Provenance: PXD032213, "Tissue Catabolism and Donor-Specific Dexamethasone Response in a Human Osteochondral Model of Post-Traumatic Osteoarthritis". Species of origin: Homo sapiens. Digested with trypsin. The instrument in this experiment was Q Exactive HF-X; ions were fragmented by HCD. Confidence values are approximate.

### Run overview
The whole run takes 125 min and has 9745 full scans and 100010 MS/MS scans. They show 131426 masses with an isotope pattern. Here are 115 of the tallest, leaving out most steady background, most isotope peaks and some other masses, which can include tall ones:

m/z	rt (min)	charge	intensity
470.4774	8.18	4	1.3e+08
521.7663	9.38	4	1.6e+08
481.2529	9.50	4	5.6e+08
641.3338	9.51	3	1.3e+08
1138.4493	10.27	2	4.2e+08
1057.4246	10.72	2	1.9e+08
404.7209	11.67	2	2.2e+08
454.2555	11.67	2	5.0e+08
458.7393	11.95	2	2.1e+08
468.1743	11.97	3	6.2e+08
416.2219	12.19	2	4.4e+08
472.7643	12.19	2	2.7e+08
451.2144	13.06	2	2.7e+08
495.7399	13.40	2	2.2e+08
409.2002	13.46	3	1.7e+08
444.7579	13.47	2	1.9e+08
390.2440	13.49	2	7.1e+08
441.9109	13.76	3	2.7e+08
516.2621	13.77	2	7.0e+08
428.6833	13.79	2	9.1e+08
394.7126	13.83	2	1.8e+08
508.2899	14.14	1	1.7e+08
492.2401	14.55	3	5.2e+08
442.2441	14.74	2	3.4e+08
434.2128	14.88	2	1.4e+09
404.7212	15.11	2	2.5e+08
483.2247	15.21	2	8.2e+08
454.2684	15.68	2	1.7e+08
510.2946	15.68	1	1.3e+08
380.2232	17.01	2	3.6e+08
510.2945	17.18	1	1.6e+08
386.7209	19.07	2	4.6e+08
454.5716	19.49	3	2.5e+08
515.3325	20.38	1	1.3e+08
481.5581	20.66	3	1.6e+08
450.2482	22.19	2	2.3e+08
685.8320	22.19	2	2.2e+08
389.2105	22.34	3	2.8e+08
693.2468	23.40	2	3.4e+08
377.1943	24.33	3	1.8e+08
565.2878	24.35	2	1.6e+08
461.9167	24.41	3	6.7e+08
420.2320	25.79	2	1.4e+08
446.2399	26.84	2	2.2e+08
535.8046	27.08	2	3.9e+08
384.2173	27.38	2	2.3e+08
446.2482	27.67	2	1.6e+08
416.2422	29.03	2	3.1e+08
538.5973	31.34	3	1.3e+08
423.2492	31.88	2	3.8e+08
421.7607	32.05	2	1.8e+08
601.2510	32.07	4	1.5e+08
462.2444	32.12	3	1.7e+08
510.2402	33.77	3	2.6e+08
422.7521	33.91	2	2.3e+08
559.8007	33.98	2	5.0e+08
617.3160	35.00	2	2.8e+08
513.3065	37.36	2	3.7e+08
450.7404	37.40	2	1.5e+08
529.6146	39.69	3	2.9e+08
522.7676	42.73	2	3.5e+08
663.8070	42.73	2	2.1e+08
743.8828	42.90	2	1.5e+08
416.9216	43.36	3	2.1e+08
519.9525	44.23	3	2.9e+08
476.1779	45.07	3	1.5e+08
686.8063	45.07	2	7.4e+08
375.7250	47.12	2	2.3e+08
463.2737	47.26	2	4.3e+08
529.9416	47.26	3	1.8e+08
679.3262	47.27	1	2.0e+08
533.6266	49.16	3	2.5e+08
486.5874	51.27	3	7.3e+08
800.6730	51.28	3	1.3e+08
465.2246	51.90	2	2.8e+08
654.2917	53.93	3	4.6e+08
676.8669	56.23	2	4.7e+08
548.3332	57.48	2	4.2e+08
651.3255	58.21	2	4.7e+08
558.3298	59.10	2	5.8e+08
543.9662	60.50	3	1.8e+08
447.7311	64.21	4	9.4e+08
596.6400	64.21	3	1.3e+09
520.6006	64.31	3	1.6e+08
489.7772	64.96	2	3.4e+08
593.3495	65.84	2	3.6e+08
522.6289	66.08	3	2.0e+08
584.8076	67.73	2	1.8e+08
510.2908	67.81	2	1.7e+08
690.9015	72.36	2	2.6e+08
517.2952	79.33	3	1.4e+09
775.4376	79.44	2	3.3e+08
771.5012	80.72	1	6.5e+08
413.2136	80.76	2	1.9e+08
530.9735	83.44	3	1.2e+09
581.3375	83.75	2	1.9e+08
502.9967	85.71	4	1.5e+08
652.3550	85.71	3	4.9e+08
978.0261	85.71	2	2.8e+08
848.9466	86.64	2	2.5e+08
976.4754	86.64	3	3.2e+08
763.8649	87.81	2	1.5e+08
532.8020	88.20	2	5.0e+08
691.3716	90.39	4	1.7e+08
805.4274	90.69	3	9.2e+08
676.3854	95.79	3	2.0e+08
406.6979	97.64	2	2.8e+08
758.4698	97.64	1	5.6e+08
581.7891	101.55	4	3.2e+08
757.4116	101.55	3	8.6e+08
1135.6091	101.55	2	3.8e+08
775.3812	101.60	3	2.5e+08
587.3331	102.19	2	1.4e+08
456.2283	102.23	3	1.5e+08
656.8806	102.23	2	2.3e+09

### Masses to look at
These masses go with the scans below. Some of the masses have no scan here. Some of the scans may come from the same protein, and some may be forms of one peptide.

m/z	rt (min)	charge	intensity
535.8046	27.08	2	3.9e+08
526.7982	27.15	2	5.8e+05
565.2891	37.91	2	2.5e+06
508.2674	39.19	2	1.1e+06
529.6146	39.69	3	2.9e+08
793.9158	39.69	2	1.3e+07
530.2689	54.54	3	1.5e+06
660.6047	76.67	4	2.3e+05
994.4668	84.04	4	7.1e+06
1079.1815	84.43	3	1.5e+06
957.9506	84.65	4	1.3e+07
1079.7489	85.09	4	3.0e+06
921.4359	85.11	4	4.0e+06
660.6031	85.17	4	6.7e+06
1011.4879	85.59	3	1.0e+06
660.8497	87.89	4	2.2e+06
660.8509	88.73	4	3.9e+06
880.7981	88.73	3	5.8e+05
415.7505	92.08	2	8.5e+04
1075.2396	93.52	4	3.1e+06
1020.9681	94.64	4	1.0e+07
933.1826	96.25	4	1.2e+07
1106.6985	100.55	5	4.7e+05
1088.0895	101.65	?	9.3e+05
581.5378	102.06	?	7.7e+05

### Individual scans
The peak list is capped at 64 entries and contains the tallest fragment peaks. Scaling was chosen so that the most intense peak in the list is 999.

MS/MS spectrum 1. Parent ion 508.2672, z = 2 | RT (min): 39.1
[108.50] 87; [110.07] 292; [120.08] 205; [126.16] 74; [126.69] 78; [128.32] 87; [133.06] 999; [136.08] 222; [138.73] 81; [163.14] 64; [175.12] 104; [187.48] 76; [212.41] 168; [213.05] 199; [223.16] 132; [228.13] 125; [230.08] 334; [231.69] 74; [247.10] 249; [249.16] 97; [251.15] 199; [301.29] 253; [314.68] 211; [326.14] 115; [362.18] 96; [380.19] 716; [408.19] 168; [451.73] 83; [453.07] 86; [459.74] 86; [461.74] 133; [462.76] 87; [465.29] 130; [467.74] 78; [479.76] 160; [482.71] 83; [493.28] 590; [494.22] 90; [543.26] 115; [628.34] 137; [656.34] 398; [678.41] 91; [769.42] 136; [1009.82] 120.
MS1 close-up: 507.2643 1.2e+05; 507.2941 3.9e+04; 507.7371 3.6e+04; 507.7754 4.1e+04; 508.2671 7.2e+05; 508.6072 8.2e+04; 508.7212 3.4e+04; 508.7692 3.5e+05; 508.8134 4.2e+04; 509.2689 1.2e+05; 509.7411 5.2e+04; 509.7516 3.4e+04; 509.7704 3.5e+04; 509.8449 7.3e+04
Ion assignments: y1 +N (133.06) | y2 +N (247.10) | b3 +LEH (380.19) | b4 +L (493.28) | b5 +Y (656.34) | b6 +L (769.42) | y2-17 (230.08) | b3-18 (362.18) | a5 (628.34) | int. HL-28 (223.16) | int. LN (228.13) | int. HL (251.15) | int. EHLY (543.26) | immonium H (110.07) | immonium Y (136.08)
Call: LEHLYLNN (confidence 98%)
Protein: Prolargin (PRELP, P51888)

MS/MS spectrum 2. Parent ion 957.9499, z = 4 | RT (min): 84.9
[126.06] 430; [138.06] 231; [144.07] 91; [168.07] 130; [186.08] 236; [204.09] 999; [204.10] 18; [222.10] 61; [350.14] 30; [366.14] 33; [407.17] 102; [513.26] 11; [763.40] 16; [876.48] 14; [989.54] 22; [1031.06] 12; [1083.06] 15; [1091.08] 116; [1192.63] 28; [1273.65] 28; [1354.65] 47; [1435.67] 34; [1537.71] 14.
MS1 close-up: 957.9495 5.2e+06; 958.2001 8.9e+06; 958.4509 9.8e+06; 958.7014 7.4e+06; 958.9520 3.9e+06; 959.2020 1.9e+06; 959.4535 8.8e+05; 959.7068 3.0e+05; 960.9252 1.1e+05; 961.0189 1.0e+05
Ion assignments: -
Call: unidentified

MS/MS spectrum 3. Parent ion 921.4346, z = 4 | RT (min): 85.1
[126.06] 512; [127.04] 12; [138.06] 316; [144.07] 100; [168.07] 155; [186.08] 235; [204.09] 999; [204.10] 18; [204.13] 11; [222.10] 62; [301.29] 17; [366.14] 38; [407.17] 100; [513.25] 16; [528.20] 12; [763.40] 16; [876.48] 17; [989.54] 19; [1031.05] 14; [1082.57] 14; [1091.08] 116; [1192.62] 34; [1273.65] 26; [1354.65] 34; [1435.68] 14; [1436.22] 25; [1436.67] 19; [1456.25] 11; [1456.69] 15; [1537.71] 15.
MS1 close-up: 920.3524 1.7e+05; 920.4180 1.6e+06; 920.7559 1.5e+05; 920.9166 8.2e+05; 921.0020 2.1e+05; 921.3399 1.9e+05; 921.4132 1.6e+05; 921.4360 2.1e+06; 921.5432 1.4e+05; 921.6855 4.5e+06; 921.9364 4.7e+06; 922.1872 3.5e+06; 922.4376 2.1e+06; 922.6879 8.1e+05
Ion assignments: -
Call: no confident match

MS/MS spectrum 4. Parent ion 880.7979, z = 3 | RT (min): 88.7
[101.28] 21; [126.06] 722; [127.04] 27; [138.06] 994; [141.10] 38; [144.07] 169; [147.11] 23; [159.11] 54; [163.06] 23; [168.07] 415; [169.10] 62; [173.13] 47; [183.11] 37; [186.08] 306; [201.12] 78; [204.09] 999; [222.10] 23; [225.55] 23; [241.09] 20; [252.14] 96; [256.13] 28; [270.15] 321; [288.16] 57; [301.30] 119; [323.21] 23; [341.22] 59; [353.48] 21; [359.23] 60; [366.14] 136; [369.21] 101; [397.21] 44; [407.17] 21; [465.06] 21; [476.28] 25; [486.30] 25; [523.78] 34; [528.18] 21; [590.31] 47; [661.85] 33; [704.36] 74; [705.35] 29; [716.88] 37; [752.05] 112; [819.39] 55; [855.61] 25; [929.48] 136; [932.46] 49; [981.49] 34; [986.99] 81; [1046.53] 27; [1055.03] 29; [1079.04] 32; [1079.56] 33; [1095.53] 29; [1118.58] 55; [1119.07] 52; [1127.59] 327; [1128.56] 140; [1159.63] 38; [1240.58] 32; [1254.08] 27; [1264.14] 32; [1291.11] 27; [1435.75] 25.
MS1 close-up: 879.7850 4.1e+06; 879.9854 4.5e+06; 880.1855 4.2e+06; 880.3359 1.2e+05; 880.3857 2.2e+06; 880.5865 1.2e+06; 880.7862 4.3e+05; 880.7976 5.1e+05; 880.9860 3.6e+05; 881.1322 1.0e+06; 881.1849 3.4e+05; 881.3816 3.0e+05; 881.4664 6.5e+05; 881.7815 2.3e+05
Ion assignments: y1 +K (147.11) | y4 +SIE (476.28) | y5 +N (590.31) | y6 +N (704.36) | y7 +N[+0.9840] (819.39) | y8 +L (932.46) | y9 +Y (1095.53) | y15^2+ (929.48) | y16^2+ +N[+0.9840] (986.99) | y18^2+ +AI (1079.04) | y19^2+ +P (1127.59) | y22^2+ +SSV (1264.14) | b2 +IS (201.12) | b3 +S (288.16) | b13^2+ (716.88) | y19-18^2+ (1118.58) | y19-17^2+ (1119.07) | b2-18 (183.11) | b3-18 (270.15) | b4-18 (369.21) | a2 (173.13) | int. PAIN[+0.9840] (397.21)
Call: ISSVPAIN[+0.9840]NRLEHLYLN[+0.9840]NNSIEK (confidence 65%) or ISSVPAIN[+0.9840]NRLEHLYLNN[+0.9840]NSIEK (confidence 30%)
The peaks do not settle the modification site.
Protein: Prolargin (PRELP, P51888)

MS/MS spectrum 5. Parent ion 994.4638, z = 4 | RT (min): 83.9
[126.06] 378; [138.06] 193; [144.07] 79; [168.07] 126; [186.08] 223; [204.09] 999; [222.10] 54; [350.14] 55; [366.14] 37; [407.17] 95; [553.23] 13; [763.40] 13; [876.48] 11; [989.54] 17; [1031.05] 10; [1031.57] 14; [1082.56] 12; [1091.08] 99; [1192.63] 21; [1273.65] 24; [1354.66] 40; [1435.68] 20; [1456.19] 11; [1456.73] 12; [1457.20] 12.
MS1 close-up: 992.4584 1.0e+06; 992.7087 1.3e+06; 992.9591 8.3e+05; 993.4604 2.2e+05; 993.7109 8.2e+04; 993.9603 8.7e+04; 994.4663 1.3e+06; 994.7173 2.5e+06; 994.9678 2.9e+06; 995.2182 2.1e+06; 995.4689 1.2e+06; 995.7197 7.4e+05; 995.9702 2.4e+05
Ion assignments: -
Call: none found

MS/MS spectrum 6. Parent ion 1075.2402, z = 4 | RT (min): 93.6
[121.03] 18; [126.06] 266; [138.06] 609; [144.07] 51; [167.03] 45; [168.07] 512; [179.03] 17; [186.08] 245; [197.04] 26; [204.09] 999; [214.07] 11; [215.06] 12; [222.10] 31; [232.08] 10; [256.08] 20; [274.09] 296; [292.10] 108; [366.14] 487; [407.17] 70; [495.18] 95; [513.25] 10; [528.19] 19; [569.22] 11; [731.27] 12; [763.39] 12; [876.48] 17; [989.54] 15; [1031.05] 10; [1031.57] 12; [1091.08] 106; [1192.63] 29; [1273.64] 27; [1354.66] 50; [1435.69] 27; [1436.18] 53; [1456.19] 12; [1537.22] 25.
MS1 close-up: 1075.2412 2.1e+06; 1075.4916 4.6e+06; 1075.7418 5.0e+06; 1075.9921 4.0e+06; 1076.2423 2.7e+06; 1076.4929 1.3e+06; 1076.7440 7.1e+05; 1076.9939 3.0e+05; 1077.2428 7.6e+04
Ion assignments: -
Call: unknown

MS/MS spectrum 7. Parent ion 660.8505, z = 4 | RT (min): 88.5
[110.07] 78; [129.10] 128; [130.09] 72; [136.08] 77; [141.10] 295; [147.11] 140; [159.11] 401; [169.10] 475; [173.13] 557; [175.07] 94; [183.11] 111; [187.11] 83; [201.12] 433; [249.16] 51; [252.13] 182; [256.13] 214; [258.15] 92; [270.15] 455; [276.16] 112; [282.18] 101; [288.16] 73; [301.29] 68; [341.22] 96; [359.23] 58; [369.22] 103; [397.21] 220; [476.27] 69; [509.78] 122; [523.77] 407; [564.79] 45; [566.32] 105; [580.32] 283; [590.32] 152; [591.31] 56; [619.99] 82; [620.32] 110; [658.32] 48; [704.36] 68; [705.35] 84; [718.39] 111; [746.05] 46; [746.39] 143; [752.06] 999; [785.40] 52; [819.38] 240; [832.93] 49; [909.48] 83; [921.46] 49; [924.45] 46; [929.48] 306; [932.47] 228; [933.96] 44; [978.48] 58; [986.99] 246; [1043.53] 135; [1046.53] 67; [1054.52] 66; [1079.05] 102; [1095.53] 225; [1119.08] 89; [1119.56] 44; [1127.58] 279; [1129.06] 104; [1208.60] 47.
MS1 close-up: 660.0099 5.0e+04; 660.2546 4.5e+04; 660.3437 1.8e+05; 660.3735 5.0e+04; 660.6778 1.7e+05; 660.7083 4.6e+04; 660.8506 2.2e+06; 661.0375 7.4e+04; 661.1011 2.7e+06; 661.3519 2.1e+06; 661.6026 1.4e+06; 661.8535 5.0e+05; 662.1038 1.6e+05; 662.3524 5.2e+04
Ion assignments: y1 +K (147.11) | y2 +E (276.16) | y4 +SI (476.27) | y5 +N (590.32) | y6 +N (704.36) | y7 +N[+0.9840] (819.38) | y8 +L (932.47) | y9 +Y (1095.53) | y10 +L (1208.60) | y15^2+ (929.48) | y15^3+ (619.99) | y16^2+ +N[+0.9840] (986.99) | y16^3+ (658.32) | y17^2+ +I (1043.53) | y18^2+ +A (1079.05) | y19^2+ +P (1127.58) | y19^3+ (752.06) | b2 +IS (201.12) | b3 +S (288.16) | y1-18 (129.10) | y1-17 (130.09) | y2-18 (258.15) | y13-18^2+ (785.40) | y16-17^2+ (978.48) | b2-18 (183.11) | b3-18 (270.15) | b4-18 (369.22) | a2 (173.13) | int. PA-28 (141.10) | int. SV-28 (159.11) | int. PA (169.10) | int. SS (175.07) | int. SV (187.11) | int. PAI (282.18) | int. PAIN[+0.9840] (397.21) | immonium H (110.07) | immonium Y (136.08) | y15^3+ M+1 (620.32)
Call: ISSVPAIN[+0.9840]NRLEHLYLN[+0.9840]NNSIEK (confidence 45%) or ISSVPAIN[+0.9840]NRLEHLYLNN[+0.9840]NSIEK (confidence 40%)
The peaks do not settle the modification site.
Protein: Prolargin (PRELP, P51888)

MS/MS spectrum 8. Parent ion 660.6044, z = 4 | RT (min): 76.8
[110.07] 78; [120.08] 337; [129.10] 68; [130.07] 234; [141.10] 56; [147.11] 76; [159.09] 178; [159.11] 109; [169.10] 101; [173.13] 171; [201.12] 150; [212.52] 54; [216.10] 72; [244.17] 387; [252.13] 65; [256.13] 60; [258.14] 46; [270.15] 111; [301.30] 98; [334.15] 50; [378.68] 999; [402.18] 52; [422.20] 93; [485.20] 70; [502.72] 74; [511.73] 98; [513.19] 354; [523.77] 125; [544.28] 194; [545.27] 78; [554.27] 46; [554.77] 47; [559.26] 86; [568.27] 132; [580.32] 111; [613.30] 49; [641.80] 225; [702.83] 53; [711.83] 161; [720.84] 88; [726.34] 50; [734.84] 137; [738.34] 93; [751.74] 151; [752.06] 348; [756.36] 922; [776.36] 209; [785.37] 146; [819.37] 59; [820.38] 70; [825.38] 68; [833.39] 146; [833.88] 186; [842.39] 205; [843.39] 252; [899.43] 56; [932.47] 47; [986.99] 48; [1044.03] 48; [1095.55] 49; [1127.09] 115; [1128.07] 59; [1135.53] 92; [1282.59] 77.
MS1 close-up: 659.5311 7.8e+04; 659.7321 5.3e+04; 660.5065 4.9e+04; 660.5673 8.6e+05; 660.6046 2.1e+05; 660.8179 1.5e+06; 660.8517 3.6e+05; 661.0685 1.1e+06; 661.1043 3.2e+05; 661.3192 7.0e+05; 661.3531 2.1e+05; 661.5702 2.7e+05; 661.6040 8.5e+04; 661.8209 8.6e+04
Ion assignments: y1 +K (147.11) | y7 (819.37) | y8 +L (932.47) | y19^2+ (1127.09) | y19^3+ (751.74) | b2 +IS (201.12) | y1-18 (129.10) | y2-18 (258.14) | y2-17^2+ (130.07) | b3-18 (270.15) | a2 (173.13) | immonium H (110.07)
Call: ISSVPAINNRLEHLYLNN[+0.9840]NSIEK (confidence 30%) or ISSVPAINNRLEHLYLN[+0.9840]NNSIEK (confidence 30%) or ISSVPAINNRLEHLYLNNN[+0.9840]SIEK (confidence 25%)
The peaks do not settle the modification site.
Protein: Prolargin (PRELP, P51888)

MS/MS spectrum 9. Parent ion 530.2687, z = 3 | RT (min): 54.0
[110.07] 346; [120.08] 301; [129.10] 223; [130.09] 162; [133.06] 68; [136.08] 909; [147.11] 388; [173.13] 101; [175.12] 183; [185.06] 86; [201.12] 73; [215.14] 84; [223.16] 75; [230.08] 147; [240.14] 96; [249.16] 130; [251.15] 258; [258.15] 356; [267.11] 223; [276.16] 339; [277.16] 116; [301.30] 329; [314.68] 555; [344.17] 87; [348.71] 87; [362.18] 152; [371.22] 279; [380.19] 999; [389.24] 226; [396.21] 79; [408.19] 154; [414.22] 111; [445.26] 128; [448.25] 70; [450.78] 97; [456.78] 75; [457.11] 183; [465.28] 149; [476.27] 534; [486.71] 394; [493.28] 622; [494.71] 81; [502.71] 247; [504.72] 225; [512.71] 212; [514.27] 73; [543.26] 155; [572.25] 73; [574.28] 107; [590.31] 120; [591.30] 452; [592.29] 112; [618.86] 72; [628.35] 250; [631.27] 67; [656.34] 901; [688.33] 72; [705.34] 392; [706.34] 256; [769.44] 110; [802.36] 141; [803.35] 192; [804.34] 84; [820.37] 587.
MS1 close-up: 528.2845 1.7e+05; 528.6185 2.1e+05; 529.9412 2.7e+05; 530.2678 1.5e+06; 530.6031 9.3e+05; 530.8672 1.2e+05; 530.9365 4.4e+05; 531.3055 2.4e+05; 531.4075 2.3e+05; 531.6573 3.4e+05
Relative to scan 1, this peptide measures about 573.26 Da heavier. The peaks in common include that scan's b3, b4, b5 and b6. Shifted by that mass: that scan's y2 to 820.37 (y7 here).
Ion assignments: y1 +K (147.11) | y2 +E (276.16) | y3 +I (389.24) | y4 +S (476.27) | y5 +N[+0.9840] (591.30) | y6 +N (705.34) | y7 +N[+0.9840] (820.37) | b3 +LEH (380.19) | b4 +L (493.28) | b5 +Y (656.34) | b6 +L (769.44) | y1-18 (129.10) | y1-17 (130.09) | y2-18 (258.15) | y5-17 (574.28) | y6-18^2+ (344.17) | y7-18 (802.36) | y7-17 (803.35) | b3-18 (362.18) | a2 (215.14) | a4 (465.28) | a5 (628.35) | int. SI-28 (173.13) | int. SI (201.12) | int. HL-28 (223.16) | int. N[+0.9840]N (230.08) | int. LY-28 (249.16) | int. HL (251.15) | int. EH (267.11) | int. LY (277.16) | int. HLY (414.22) | int. EHLY (543.26) | immonium H (110.07) | immonium Y (136.08)
Call: LEHLYLN[+0.9840]NN[+0.9840]SIEK (confidence 50%) or LEHLYLNN[+0.9840]N[+0.9840]SIEK (confidence 35%) or LEHLYLN[+0.9840]N[+0.9840]NSIEK (confidence 15%)
The peaks do not settle the modification site.
Protein: Prolargin (PRELP, P51888)

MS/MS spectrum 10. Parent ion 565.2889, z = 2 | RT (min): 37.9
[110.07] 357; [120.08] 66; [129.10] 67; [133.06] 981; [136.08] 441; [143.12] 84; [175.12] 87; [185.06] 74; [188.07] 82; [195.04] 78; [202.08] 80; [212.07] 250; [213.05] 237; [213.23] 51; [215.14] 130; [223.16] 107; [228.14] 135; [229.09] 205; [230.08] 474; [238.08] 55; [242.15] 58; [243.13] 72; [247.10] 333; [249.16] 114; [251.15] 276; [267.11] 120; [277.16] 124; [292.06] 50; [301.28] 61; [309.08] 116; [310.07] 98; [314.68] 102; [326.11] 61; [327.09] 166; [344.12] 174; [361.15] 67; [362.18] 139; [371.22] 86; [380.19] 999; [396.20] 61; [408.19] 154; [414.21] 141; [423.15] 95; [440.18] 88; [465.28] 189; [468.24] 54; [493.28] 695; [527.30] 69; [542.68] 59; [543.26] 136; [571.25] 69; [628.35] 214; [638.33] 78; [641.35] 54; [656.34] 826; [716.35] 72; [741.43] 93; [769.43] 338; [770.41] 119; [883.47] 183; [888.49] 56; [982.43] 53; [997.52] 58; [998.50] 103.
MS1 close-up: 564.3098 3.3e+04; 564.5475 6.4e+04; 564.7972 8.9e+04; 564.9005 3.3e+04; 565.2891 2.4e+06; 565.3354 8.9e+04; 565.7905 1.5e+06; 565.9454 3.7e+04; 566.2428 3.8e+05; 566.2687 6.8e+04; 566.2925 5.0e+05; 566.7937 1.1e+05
Compared with scan 1, this peptide measures about 114.04 Da heavier. The peaks in common include scan 1's b3, b4, b5, b6, y1 and y2.
Ion assignments: y1 +N (133.06) | y2 +N (247.10) | y3 +N (361.15) | b2 +LE (243.13) | b3 +H (380.19) | b4 +L (493.28) | b5 +Y (656.34) | b6 +L (769.43) | b7 +N (883.47) | b8 +N (997.52) | y2-18 (229.09) | y2-17 (230.08) | y3-17 (344.12) | b3-18 (362.18) | b5-18 (638.33) | a2 (215.14) | a4 (465.28) | a5 (628.35) | a6 (741.43) | int. HL-28 (223.16) | int. LN (228.14) | int. LY-28 (249.16) | int. HL (251.15) | int. EH (267.11) | int. LY (277.16) | int. HLYL (527.30) | int. EHLY (543.26) | immonium H (110.07) | immonium Y (136.08)
Call: LEHLYLNNN (confidence 99%)
Protein: Prolargin (PRELP, P51888)

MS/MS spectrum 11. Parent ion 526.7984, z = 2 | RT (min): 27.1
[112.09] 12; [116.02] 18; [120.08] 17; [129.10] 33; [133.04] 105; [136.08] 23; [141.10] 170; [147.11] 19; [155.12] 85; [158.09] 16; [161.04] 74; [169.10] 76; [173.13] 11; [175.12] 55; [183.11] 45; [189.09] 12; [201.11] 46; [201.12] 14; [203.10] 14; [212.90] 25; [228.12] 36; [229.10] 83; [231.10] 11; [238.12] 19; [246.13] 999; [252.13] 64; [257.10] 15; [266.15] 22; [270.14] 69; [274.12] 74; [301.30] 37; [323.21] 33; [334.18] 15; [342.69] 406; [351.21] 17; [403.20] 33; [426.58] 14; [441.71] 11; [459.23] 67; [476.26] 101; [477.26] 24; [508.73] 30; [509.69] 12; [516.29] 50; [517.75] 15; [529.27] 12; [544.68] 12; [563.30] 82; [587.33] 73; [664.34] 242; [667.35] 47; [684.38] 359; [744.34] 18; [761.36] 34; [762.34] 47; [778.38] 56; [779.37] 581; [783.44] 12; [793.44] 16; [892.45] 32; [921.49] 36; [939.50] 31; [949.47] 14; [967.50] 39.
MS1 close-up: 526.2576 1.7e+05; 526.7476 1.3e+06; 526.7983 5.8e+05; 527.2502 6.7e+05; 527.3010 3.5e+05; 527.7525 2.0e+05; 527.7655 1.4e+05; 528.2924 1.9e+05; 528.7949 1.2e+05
Ion assignments: y1 +R (175.12) | y3 +NN (403.20) | y4 +I (516.29) | y5 +A (587.33) | y6 +P (684.38) | y6^2+ (342.69) | y7 +V (783.44) | y9 +SS[-18.0106] (939.50) | b2 +IS (201.12) | b3 +S[-18.0106] (270.14) | y1-17 (158.09) | y6-17 (667.35) | y6-17^2+ (334.18) | y9-18 (921.49) | b2-18 (183.11) | b3-18 (252.13) | b4-18 (351.21) | a2 (173.13) | int. S[-18.0106]VP (266.15) | immonium R-17 (112.09)
Call: ISS[-18.0106]VPAINNR (confidence 70%) or IS[-18.0106]SVPAINNR (confidence 15%)
The peaks do not settle the modification site.
Protein: Prolargin (PRELP, P51888)

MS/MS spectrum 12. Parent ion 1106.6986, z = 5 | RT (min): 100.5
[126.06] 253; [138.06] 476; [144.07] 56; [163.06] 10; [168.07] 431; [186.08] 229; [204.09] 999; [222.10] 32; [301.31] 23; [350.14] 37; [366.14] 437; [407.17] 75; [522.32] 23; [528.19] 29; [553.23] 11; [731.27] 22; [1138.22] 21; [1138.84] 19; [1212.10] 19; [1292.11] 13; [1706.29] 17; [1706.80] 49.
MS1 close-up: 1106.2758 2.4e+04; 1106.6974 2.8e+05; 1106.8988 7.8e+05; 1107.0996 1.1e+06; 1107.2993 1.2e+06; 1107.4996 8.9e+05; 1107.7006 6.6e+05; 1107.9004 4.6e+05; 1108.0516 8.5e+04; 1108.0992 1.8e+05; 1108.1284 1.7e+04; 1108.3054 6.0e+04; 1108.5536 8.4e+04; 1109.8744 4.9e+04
Ion assignments: -
Call: no peptide assigned

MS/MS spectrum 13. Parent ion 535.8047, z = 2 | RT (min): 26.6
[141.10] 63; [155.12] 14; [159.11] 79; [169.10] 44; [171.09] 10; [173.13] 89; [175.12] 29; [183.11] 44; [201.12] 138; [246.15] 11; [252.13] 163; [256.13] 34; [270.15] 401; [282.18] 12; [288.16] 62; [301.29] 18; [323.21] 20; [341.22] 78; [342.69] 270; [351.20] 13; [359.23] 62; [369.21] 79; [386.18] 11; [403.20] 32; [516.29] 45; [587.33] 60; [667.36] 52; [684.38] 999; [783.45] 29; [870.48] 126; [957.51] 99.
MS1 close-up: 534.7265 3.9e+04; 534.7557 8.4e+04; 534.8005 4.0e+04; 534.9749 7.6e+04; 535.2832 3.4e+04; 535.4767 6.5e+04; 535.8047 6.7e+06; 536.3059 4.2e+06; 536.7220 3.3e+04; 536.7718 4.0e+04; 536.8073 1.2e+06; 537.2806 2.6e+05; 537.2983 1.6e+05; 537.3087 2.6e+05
Ion assignments: y1 +R (175.12) | y3 +NN (403.20) | y4 +I (516.29) | y5 +A (587.33) | y6 +P (684.38) | y6^2+ (342.69) | y7 +V (783.45) | y8 +S (870.48) | y9 +S (957.51) | b2 +IS (201.12) | b3 +S (288.16) | y3-17 (386.18) | y6-17 (667.36) | b2-18 (183.11) | b3-18 (270.15) | b4-18 (369.21) | a2 (173.13) | int. PA-28 (141.10) | int. PA (169.10) | int. PAI (282.18)
Call: ISSVPAINNR (confidence 99%)
Protein: Prolargin (PRELP, P51888)

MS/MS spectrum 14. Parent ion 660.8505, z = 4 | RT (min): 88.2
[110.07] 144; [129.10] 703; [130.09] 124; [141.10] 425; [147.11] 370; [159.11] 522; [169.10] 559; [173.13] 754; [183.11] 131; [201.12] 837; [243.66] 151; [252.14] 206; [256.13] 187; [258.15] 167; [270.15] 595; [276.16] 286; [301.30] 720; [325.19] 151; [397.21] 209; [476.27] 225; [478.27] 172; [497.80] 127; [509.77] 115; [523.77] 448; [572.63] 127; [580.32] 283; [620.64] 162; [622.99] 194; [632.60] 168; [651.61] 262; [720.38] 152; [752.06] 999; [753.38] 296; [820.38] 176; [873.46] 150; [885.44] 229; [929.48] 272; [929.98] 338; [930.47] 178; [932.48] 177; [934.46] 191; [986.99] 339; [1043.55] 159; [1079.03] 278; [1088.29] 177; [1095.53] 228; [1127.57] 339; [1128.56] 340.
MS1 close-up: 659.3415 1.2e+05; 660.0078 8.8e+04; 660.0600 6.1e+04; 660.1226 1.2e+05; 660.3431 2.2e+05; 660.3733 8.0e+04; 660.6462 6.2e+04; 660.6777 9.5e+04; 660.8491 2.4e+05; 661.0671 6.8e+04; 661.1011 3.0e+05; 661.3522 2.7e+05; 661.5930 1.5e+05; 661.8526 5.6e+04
Ion assignments: y1 +K (147.11) | y2 +E (276.16) | y4 +SI (476.27) | y8 (932.48) | y9 +Y (1095.53) | y15^2+ (929.48) | y16^2+ +N[+0.9840] (986.99) | y18^2+ +AI (1079.03) | y19^2+ +P (1127.57) | y19^3+ (752.06) | b2 +IS (201.12) | y1-18 (129.10) | y1-17 (130.09) | y2-18 (258.15) | b2-18 (183.11) | b3-18 (270.15) | a2 (173.13) | int. PA-28 (141.10) | int. PA (169.10) | int. PAIN[+0.9840] (397.21) | immonium H (110.07) | y15^2+ M+1 (929.98)
Call: ISSVPAIN[+0.9840]NRLEHLYLNNN[+0.9840]SIEK (confidence 25%) or ISSVPAIN[+0.9840]NRLEHLYLN[+0.9840]NNSIEK (confidence 20%) or ISSVPAIN[+0.9840]NRLEHLYLNN[+0.9840]NSIEK (confidence 15%) or ISSVPAINN[+0.9840]RLEHLYLNNN[+0.9840]SIEK (confidence 10%)
The peaks do not settle the modification site.
Protein: Prolargin (PRELP, P51888), if the peptide is right

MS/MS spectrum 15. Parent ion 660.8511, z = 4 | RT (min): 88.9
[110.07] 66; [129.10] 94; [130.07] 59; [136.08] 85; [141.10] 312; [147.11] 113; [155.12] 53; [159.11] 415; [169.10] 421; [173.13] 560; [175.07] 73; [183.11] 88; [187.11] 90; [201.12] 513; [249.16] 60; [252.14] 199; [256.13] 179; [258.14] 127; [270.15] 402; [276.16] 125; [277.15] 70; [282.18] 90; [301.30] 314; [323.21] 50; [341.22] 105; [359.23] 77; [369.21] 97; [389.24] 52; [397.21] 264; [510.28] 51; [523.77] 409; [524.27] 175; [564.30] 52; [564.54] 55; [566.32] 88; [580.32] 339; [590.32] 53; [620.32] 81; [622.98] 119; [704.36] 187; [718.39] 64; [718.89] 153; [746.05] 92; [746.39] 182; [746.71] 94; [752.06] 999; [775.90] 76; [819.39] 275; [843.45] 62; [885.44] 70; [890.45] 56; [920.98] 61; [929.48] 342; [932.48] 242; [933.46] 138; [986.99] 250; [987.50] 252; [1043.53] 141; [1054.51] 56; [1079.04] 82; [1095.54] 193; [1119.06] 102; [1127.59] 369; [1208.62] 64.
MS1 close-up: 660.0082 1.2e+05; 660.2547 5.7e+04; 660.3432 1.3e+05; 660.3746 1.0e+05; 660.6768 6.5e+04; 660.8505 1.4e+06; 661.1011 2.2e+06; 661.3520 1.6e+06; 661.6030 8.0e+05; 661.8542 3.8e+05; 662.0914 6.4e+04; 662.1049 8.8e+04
Ion assignments: y1 +K (147.11) | y2 +E (276.16) | y3 +I (389.24) | y5 +NS (590.32) | y6 +N (704.36) | y7 +N[+0.9840] (819.39) | y8 +L (932.48) | y9 +Y (1095.54) | y10 +L (1208.62) | y15^2+ (929.48) | y16^2+ +N[+0.9840] (986.99) | y17^2+ +I (1043.53) | y18^2+ +A (1079.04) | y19^2+ +P (1127.59) | y19^3+ (752.06) | b2 +IS (201.12) | y1-18 (129.10) | y2-18 (258.14) | y2-17^2+ (130.07) | y15-17^2+ (920.98) | y19-17^2+ (1119.06) | b2-18 (183.11) | b3-18 (270.15) | b4-18 (369.21) | a2 (173.13) | int. PA-28 (141.10) | int. SV-28 (159.11) | int. PA (169.10) | int. SS (175.07) | int. SV (187.11) | int. LY-28 (249.16) | int. LY (277.15) | int. PAI (282.18) | int. PAIN[+0.9840] (397.21) | immonium H (110.07) | immonium Y (136.08)
Call: ISSVPAIN[+0.9840]NRLEHLYLN[+0.9840]NNSIEK (confidence 85%) or ISSVPAIN[+0.9840]NRLEHLYLNN[+0.9840]NSIEK (confidence 5%) or ISSVPAINN[+0.9840]RLEHLYLN[+0.9840]NNSIEK (confidence 5%)
The peaks do not settle the modification site.
Protein: Prolargin (PRELP, P51888)

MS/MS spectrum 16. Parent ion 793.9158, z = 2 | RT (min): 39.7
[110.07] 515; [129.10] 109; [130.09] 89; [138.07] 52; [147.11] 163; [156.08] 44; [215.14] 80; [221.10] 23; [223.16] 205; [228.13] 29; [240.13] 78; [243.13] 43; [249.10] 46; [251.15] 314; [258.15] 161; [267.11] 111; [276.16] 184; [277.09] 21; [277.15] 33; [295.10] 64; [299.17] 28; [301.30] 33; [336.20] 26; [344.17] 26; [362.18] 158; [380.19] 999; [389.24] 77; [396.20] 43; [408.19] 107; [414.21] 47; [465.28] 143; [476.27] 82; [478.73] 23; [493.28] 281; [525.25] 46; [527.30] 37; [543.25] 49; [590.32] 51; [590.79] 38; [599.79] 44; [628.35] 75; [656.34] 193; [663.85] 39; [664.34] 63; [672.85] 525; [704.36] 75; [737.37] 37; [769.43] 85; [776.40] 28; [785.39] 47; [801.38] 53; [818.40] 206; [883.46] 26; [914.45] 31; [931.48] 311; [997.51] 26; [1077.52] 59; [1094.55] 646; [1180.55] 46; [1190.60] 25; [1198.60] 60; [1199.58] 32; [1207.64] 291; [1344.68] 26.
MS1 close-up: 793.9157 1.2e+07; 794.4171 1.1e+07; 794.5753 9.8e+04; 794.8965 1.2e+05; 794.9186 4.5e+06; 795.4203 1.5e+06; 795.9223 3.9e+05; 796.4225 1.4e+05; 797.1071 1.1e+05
Relative to scan 10, this peptide measures about 457.25 Da heavier. Recurring here: that scan's b2, b3, b4, b5, b6, b7 and b8. Shifted by that mass: that scan's y1 to 590.32 (y5 here), y2 to 704.36 (y6 here), y3 to 818.40 (y7 here).
Ion assignments: y1 +K (147.11) | y2 +E (276.16) | y3 +I (389.24) | y4 +S (476.27) | y5 +N (590.32) | y6 +N (704.36) | y7 +N (818.40) | y8 +L (931.48) | y9 +Y (1094.55) | y10 +L (1207.64) | y11 +H (1344.68) | y11^2+ (672.85) | y12^2+ +E (737.37) | b2 +LE (243.13) | b3 +H (380.19) | b4 +L (493.28) | b5 +Y (656.34) | b6 +L (769.43) | b7 +N (883.46) | b8 +N (997.51) | b10^2+ +NS (599.79) | y1-18 (129.10) | y1-17 (130.09) | y2-18 (258.15) | y6-17^2+ (344.17) | y7-17 (801.38) | y9-17 (1077.52) | y10-17 (1190.60) | y11-18^2+ (663.85) | y11-17^2+ (664.34) | b3-18 (362.18) | b10-18^2+ (590.79) | a2 (215.14) | a4 (465.28) | a5 (628.35) | prec-17^2+ (785.39) | int. HL-28 (223.16) | int. LN (228.13) | int. EH-18 (249.10) | int. HL (251.15) | int. EH (267.11) | int. LY (277.15) | int. HLY (414.21) | int. HLYL (527.30) | immonium H (110.07)
Call: LEHLYLNNNSIEK (confidence 99%)
Protein: Prolargin (PRELP, P51888)

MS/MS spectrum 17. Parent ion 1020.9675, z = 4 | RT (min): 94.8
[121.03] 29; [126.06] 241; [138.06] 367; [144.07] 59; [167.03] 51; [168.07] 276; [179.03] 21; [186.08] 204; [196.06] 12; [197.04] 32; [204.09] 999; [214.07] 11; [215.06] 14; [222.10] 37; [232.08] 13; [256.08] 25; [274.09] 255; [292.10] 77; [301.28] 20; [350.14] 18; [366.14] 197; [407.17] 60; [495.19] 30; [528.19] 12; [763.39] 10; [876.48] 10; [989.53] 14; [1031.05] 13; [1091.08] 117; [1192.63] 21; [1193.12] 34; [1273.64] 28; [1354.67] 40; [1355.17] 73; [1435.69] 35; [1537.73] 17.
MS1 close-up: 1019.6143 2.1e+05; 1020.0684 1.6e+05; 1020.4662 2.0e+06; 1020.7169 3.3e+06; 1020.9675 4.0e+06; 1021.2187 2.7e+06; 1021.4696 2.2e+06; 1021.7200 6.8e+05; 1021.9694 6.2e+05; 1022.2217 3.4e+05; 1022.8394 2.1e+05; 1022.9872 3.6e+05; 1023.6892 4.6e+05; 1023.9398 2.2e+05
Ion assignments: -
Call: unidentified

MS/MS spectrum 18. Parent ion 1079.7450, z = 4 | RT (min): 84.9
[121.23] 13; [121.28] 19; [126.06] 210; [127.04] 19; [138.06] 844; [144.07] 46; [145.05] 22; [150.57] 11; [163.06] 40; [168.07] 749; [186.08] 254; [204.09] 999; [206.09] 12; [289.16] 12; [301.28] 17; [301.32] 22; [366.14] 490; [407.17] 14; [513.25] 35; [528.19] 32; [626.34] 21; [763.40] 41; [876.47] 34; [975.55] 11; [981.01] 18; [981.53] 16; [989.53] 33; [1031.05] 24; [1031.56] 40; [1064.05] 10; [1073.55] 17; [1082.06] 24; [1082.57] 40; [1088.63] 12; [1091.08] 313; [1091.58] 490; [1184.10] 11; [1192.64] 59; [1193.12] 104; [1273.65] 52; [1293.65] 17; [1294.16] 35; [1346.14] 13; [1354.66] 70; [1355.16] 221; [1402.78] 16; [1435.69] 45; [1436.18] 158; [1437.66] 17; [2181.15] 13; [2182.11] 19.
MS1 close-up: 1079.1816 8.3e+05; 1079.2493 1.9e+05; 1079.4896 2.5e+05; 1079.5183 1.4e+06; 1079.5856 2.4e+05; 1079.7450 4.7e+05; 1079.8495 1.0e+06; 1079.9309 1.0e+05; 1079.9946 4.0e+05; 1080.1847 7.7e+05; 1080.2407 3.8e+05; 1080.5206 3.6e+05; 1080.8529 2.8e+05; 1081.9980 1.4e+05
Ion assignments: y2 +NR (289.16) | y4 +SH (513.25) | y5 +L (626.34) | y6 +H (763.40) | y7 +L (876.47) | y8 +V (975.55) | y9 +L (1088.63) | y12 +SNL (1402.78) | HexNAc fragment (138.06) | HexNAc fragment (144.07) | HexNAc-2H2O (168.07) | HexNAc-H2O (186.08) | HexNAc (204.09) | HexHexNAc (366.14) | Hex2HexNAc (528.19) | Y0^2+ (989.53) | Y1^2+ (1091.08) | Y2^2+ (1192.64) | Y3^2+ (1273.65) | Y4^2+ (1354.66) | Y5^2+ (1435.69) | Y1 (2181.15) | Y1^2+ M+1 (1091.58)
Call: NSFNISNLLVLHLSHNR, glycosylated (about 2337 Da of glycan, composition uncertain), taking the precursor as the M+1 isotope peak (confidence 90%)
Protein: Prolargin (PRELP, P51888)

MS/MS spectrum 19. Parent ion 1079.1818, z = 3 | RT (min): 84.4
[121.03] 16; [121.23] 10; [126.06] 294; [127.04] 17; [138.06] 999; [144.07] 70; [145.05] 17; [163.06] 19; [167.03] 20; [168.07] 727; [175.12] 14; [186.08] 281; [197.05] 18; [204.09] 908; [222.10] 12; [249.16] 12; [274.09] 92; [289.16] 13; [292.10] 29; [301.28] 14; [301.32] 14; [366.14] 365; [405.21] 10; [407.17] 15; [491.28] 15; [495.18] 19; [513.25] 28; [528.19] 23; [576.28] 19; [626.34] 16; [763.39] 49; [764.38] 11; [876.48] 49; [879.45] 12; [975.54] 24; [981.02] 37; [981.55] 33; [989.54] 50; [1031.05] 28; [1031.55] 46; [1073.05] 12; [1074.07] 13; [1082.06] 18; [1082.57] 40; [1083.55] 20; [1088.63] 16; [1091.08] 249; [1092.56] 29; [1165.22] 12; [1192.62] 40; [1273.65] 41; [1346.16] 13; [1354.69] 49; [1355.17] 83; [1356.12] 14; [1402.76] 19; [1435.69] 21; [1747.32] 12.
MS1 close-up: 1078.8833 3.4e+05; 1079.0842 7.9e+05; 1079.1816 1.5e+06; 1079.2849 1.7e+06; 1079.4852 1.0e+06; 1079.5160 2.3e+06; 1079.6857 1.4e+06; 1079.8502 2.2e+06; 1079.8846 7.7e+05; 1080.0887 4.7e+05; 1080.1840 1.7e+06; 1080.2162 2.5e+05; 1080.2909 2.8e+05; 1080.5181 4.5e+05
Ion assignments: y1 +R (175.12) | y2 +N (289.16) | y4 +SH (513.25) | y5 +L (626.34) | y6 +H (763.39) | y7 +L (876.48) | y8 +V (975.54) | y9 +L (1088.63) | b5 (576.28) | HexNAc fragment (138.06) | HexNAc fragment (144.07) | HexNAc-2H2O (168.07) | HexNAc-H2O (186.08) | HexNAc (204.09) | HexHexNAc (366.14) | Hex2HexNAc (528.19) | Y0^2+ (989.54) | Y1^2+ (1091.08) | Y2^2+ (1192.62) | Y3^2+ (1273.65) | Y5^2+ (1435.69)
Call: NSFNISNLLVLHLSHNR with an N-glycan of about 1257 Da, composition not settled (confidence 90%)
Protein: Prolargin (PRELP, P51888)

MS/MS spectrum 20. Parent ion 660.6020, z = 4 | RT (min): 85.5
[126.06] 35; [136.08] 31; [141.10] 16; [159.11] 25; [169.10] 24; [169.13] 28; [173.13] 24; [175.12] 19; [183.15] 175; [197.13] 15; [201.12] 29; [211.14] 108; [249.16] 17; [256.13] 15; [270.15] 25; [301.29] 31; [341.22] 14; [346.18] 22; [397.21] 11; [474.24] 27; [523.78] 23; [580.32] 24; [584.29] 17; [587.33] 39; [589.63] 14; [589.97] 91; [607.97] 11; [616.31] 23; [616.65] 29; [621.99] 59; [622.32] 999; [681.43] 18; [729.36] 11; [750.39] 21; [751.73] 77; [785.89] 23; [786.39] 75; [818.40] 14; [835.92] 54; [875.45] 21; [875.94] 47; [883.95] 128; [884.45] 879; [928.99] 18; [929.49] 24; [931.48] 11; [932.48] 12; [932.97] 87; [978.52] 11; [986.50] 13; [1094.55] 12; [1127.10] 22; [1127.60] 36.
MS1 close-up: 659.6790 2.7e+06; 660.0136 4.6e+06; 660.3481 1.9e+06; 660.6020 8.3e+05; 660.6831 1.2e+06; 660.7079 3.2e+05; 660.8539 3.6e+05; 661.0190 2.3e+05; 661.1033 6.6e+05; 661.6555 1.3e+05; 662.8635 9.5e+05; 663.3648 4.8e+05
Relative to scan 15, the neutral mass is about 1.00 Da lighter. Shared peaks include that scan's b2. Moved by the same mass, divided by the ion's charge: scan 15's y7 to 818.40, y8 to 931.48, y9 to 1094.55, y15^2+ to 928.99, y16^2+ to 986.50.
Ion assignments: y7 (818.40) | y8 +L (931.48) | y9 +Y (1094.55) | y15^2+ (928.99) | y16^2+ +N[+0.9840] (986.50) | y19^2+ +PAI (1127.10) | y19^3+ (751.73) | b2 +IS (201.12) | b3-18 (270.15) | a2 (173.13) | immonium Y (136.08) | y15^2+ M+1 (929.49) | y8 M+1 (932.48) | y19^2+ M+1 (1127.60)
Call: ISSVPAIN[+0.9840]NRLEHLYLNNNSIEK (confidence 55%) or ISSVPAINN[+0.9840]RLEHLYLNNNSIEK (confidence 30%)
The peaks do not settle the modification site.
Protein: Prolargin (PRELP, P51888)

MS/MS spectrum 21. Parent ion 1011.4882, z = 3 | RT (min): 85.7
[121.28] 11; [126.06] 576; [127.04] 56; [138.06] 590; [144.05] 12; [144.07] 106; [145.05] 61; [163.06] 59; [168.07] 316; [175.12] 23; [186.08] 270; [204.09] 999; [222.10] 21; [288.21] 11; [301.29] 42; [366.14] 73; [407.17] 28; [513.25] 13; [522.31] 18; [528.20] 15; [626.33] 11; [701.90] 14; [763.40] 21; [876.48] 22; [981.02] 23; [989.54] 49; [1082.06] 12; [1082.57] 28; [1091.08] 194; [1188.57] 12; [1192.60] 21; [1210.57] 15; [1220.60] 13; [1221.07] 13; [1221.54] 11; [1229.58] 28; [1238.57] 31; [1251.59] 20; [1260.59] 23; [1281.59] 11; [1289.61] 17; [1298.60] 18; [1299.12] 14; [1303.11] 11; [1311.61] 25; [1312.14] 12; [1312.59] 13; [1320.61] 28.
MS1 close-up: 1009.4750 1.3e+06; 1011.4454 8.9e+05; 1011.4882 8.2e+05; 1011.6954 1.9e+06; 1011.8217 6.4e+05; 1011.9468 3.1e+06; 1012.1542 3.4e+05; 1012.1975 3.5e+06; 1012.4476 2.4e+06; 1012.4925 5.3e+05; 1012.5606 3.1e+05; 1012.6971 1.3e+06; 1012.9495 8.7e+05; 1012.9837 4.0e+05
Ion assignments: y1 +R (175.12) | y4 +SHN (513.25) | y5 +L (626.33) | y6 +H (763.40) | y7 +L (876.48) | y12^2+ (701.90) | HexNAc fragment (138.06) | HexNAc fragment (144.07) | HexNAc-2H2O (168.07) | HexNAc-H2O (186.08) | HexNAc (204.09) | HexHexNAc (366.14) | Hex2HexNAc (528.20) | Y0^2+ (989.54) | Y1^2+ (1091.08) | Y2^2+ (1192.60)
Call: NSFN[+1054.3700]ISNLLVLHLSHNR (confidence 90%)
Protein: Prolargin (PRELP, P51888)

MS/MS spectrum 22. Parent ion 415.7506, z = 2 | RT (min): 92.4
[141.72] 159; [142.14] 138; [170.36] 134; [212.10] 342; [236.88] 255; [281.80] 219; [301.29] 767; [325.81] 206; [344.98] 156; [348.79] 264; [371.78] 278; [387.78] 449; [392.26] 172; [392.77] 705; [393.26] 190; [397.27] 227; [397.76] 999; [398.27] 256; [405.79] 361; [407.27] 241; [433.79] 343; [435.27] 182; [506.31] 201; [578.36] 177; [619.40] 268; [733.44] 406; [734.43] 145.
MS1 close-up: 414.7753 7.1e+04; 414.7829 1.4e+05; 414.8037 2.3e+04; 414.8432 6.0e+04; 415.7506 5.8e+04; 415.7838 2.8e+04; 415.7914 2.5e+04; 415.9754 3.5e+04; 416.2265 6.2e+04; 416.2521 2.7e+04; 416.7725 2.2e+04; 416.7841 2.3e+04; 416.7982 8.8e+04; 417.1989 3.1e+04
Ion assignments: y3 +FIR (435.27) | y4 +A (506.31) | y5 +L (619.40) | y6 +N (733.44) | b2 +PN (212.10)
Call: PNLAFIR (confidence 98%)
Protein: Prolargin (PRELP, P51888) (or a close relative)

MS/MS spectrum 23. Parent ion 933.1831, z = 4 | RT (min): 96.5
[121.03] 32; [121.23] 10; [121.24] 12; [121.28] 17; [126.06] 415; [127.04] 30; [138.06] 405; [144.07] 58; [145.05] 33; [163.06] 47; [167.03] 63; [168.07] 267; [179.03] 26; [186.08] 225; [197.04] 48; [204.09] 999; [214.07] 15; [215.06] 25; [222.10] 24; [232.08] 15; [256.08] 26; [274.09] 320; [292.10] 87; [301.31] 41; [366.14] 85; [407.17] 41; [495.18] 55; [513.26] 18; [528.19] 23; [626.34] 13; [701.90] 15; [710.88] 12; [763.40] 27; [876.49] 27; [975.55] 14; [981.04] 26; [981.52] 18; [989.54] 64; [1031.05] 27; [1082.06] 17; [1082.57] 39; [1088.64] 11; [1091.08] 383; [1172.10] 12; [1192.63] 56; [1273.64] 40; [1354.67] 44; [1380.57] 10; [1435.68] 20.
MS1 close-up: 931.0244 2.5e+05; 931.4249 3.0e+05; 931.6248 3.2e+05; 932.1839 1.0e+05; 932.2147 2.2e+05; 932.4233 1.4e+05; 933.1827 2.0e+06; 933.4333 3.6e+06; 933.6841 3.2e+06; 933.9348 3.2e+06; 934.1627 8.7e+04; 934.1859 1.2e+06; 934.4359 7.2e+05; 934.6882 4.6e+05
Ion assignments: y4 (513.26) | y5 +L (626.34) | y6 +H (763.40) | y7 +L (876.49) | y8 +V (975.55) | y9 +L (1088.64) | y12^2+ +SNL (701.90) | HexNAc fragment (138.06) | HexNAc fragment (144.07) | HexNAc-2H2O (168.07) | HexNAc-H2O (186.08) | HexNAc (204.09) | NeuAc-H2O (274.09) | NeuAc (292.10) | HexHexNAc (366.14) | Hex2HexNAc (528.19) | Y0^2+ (989.54) | Y1^2+ (1091.08) | Y2^2+ (1192.63) | Y3^2+ (1273.64) | Y4^2+ (1354.67) | Y5^2+ (1435.68)
Call: NSFN[+1751.6242]ISNLLVLHLSHNR (confidence 90%)
Protein: Prolargin (PRELP, P51888)

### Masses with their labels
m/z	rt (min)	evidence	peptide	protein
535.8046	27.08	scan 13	ISSVPAINNR	PRELP
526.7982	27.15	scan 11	ISS[-18.0106]VPAINNR (site uncertain)	PRELP
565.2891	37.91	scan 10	LEHLYLNNN	PRELP
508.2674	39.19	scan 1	LEHLYLNN	PRELP
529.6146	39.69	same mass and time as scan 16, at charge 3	LEHLYLNNNSIEK	PRELP
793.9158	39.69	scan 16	LEHLYLNNNSIEK	PRELP
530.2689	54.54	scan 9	LEHLYLN[+0.9840]NN[+0.9840]SIEK (site uncertain)	PRELP
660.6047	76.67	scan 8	ISSVPAINNRLEHLYLNN[+0.9840]NSIEK (site uncertain)	PRELP
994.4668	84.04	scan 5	unknown	-
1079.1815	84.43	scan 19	NSFNISNLLVLHLSHNR plus an N-glycan near 1257 Da; its composition is open	PRELP
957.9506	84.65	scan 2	unknown	-
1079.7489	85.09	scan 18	NSFNISNLLVLHLSHNR, glycosylated (about 2337 Da of glycan, composition uncertain), taking the precursor as the M+1 isotope peak	PRELP
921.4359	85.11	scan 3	unknown	-
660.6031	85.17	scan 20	ISSVPAIN[+0.9840]NRLEHLYLNNNSIEK (site uncertain)	PRELP
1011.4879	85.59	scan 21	NSFN[+1054.3700]ISNLLVLHLSHNR	PRELP
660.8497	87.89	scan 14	ISSVPAIN[+0.9840]NRLEHLYLNNN[+0.9840]SIEK (only a guess)	PRELP, if the peptide is right
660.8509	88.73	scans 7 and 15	ISSVPAIN[+0.9840]NRLEHLYLN[+0.9840]NNSIEK (site uncertain)	PRELP
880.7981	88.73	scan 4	ISSVPAIN[+0.9840]NRLEHLYLN[+0.9840]NNSIEK (site uncertain)	PRELP
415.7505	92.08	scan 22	PNLAFIR	PRELP (or a close relative)
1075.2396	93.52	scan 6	unknown	-
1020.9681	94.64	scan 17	unknown	-
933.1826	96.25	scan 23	NSFN[+1751.6242]ISNLLVLHLSHNR	PRELP
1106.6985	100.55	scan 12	unknown	-
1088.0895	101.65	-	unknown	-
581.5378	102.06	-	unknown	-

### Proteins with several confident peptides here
- Scans 1, 4, 7, 8, 9, 10, 11, 13, 15, 16, 18, 19, 20, 21, 22 and 23: 7 peptides of Prolargin (PRELP, P51888). These scans cover residues 266-272 and 286-325 of its 382 residues. 1 of the peptides could also come from a close relative. Scan 14 may belong here too.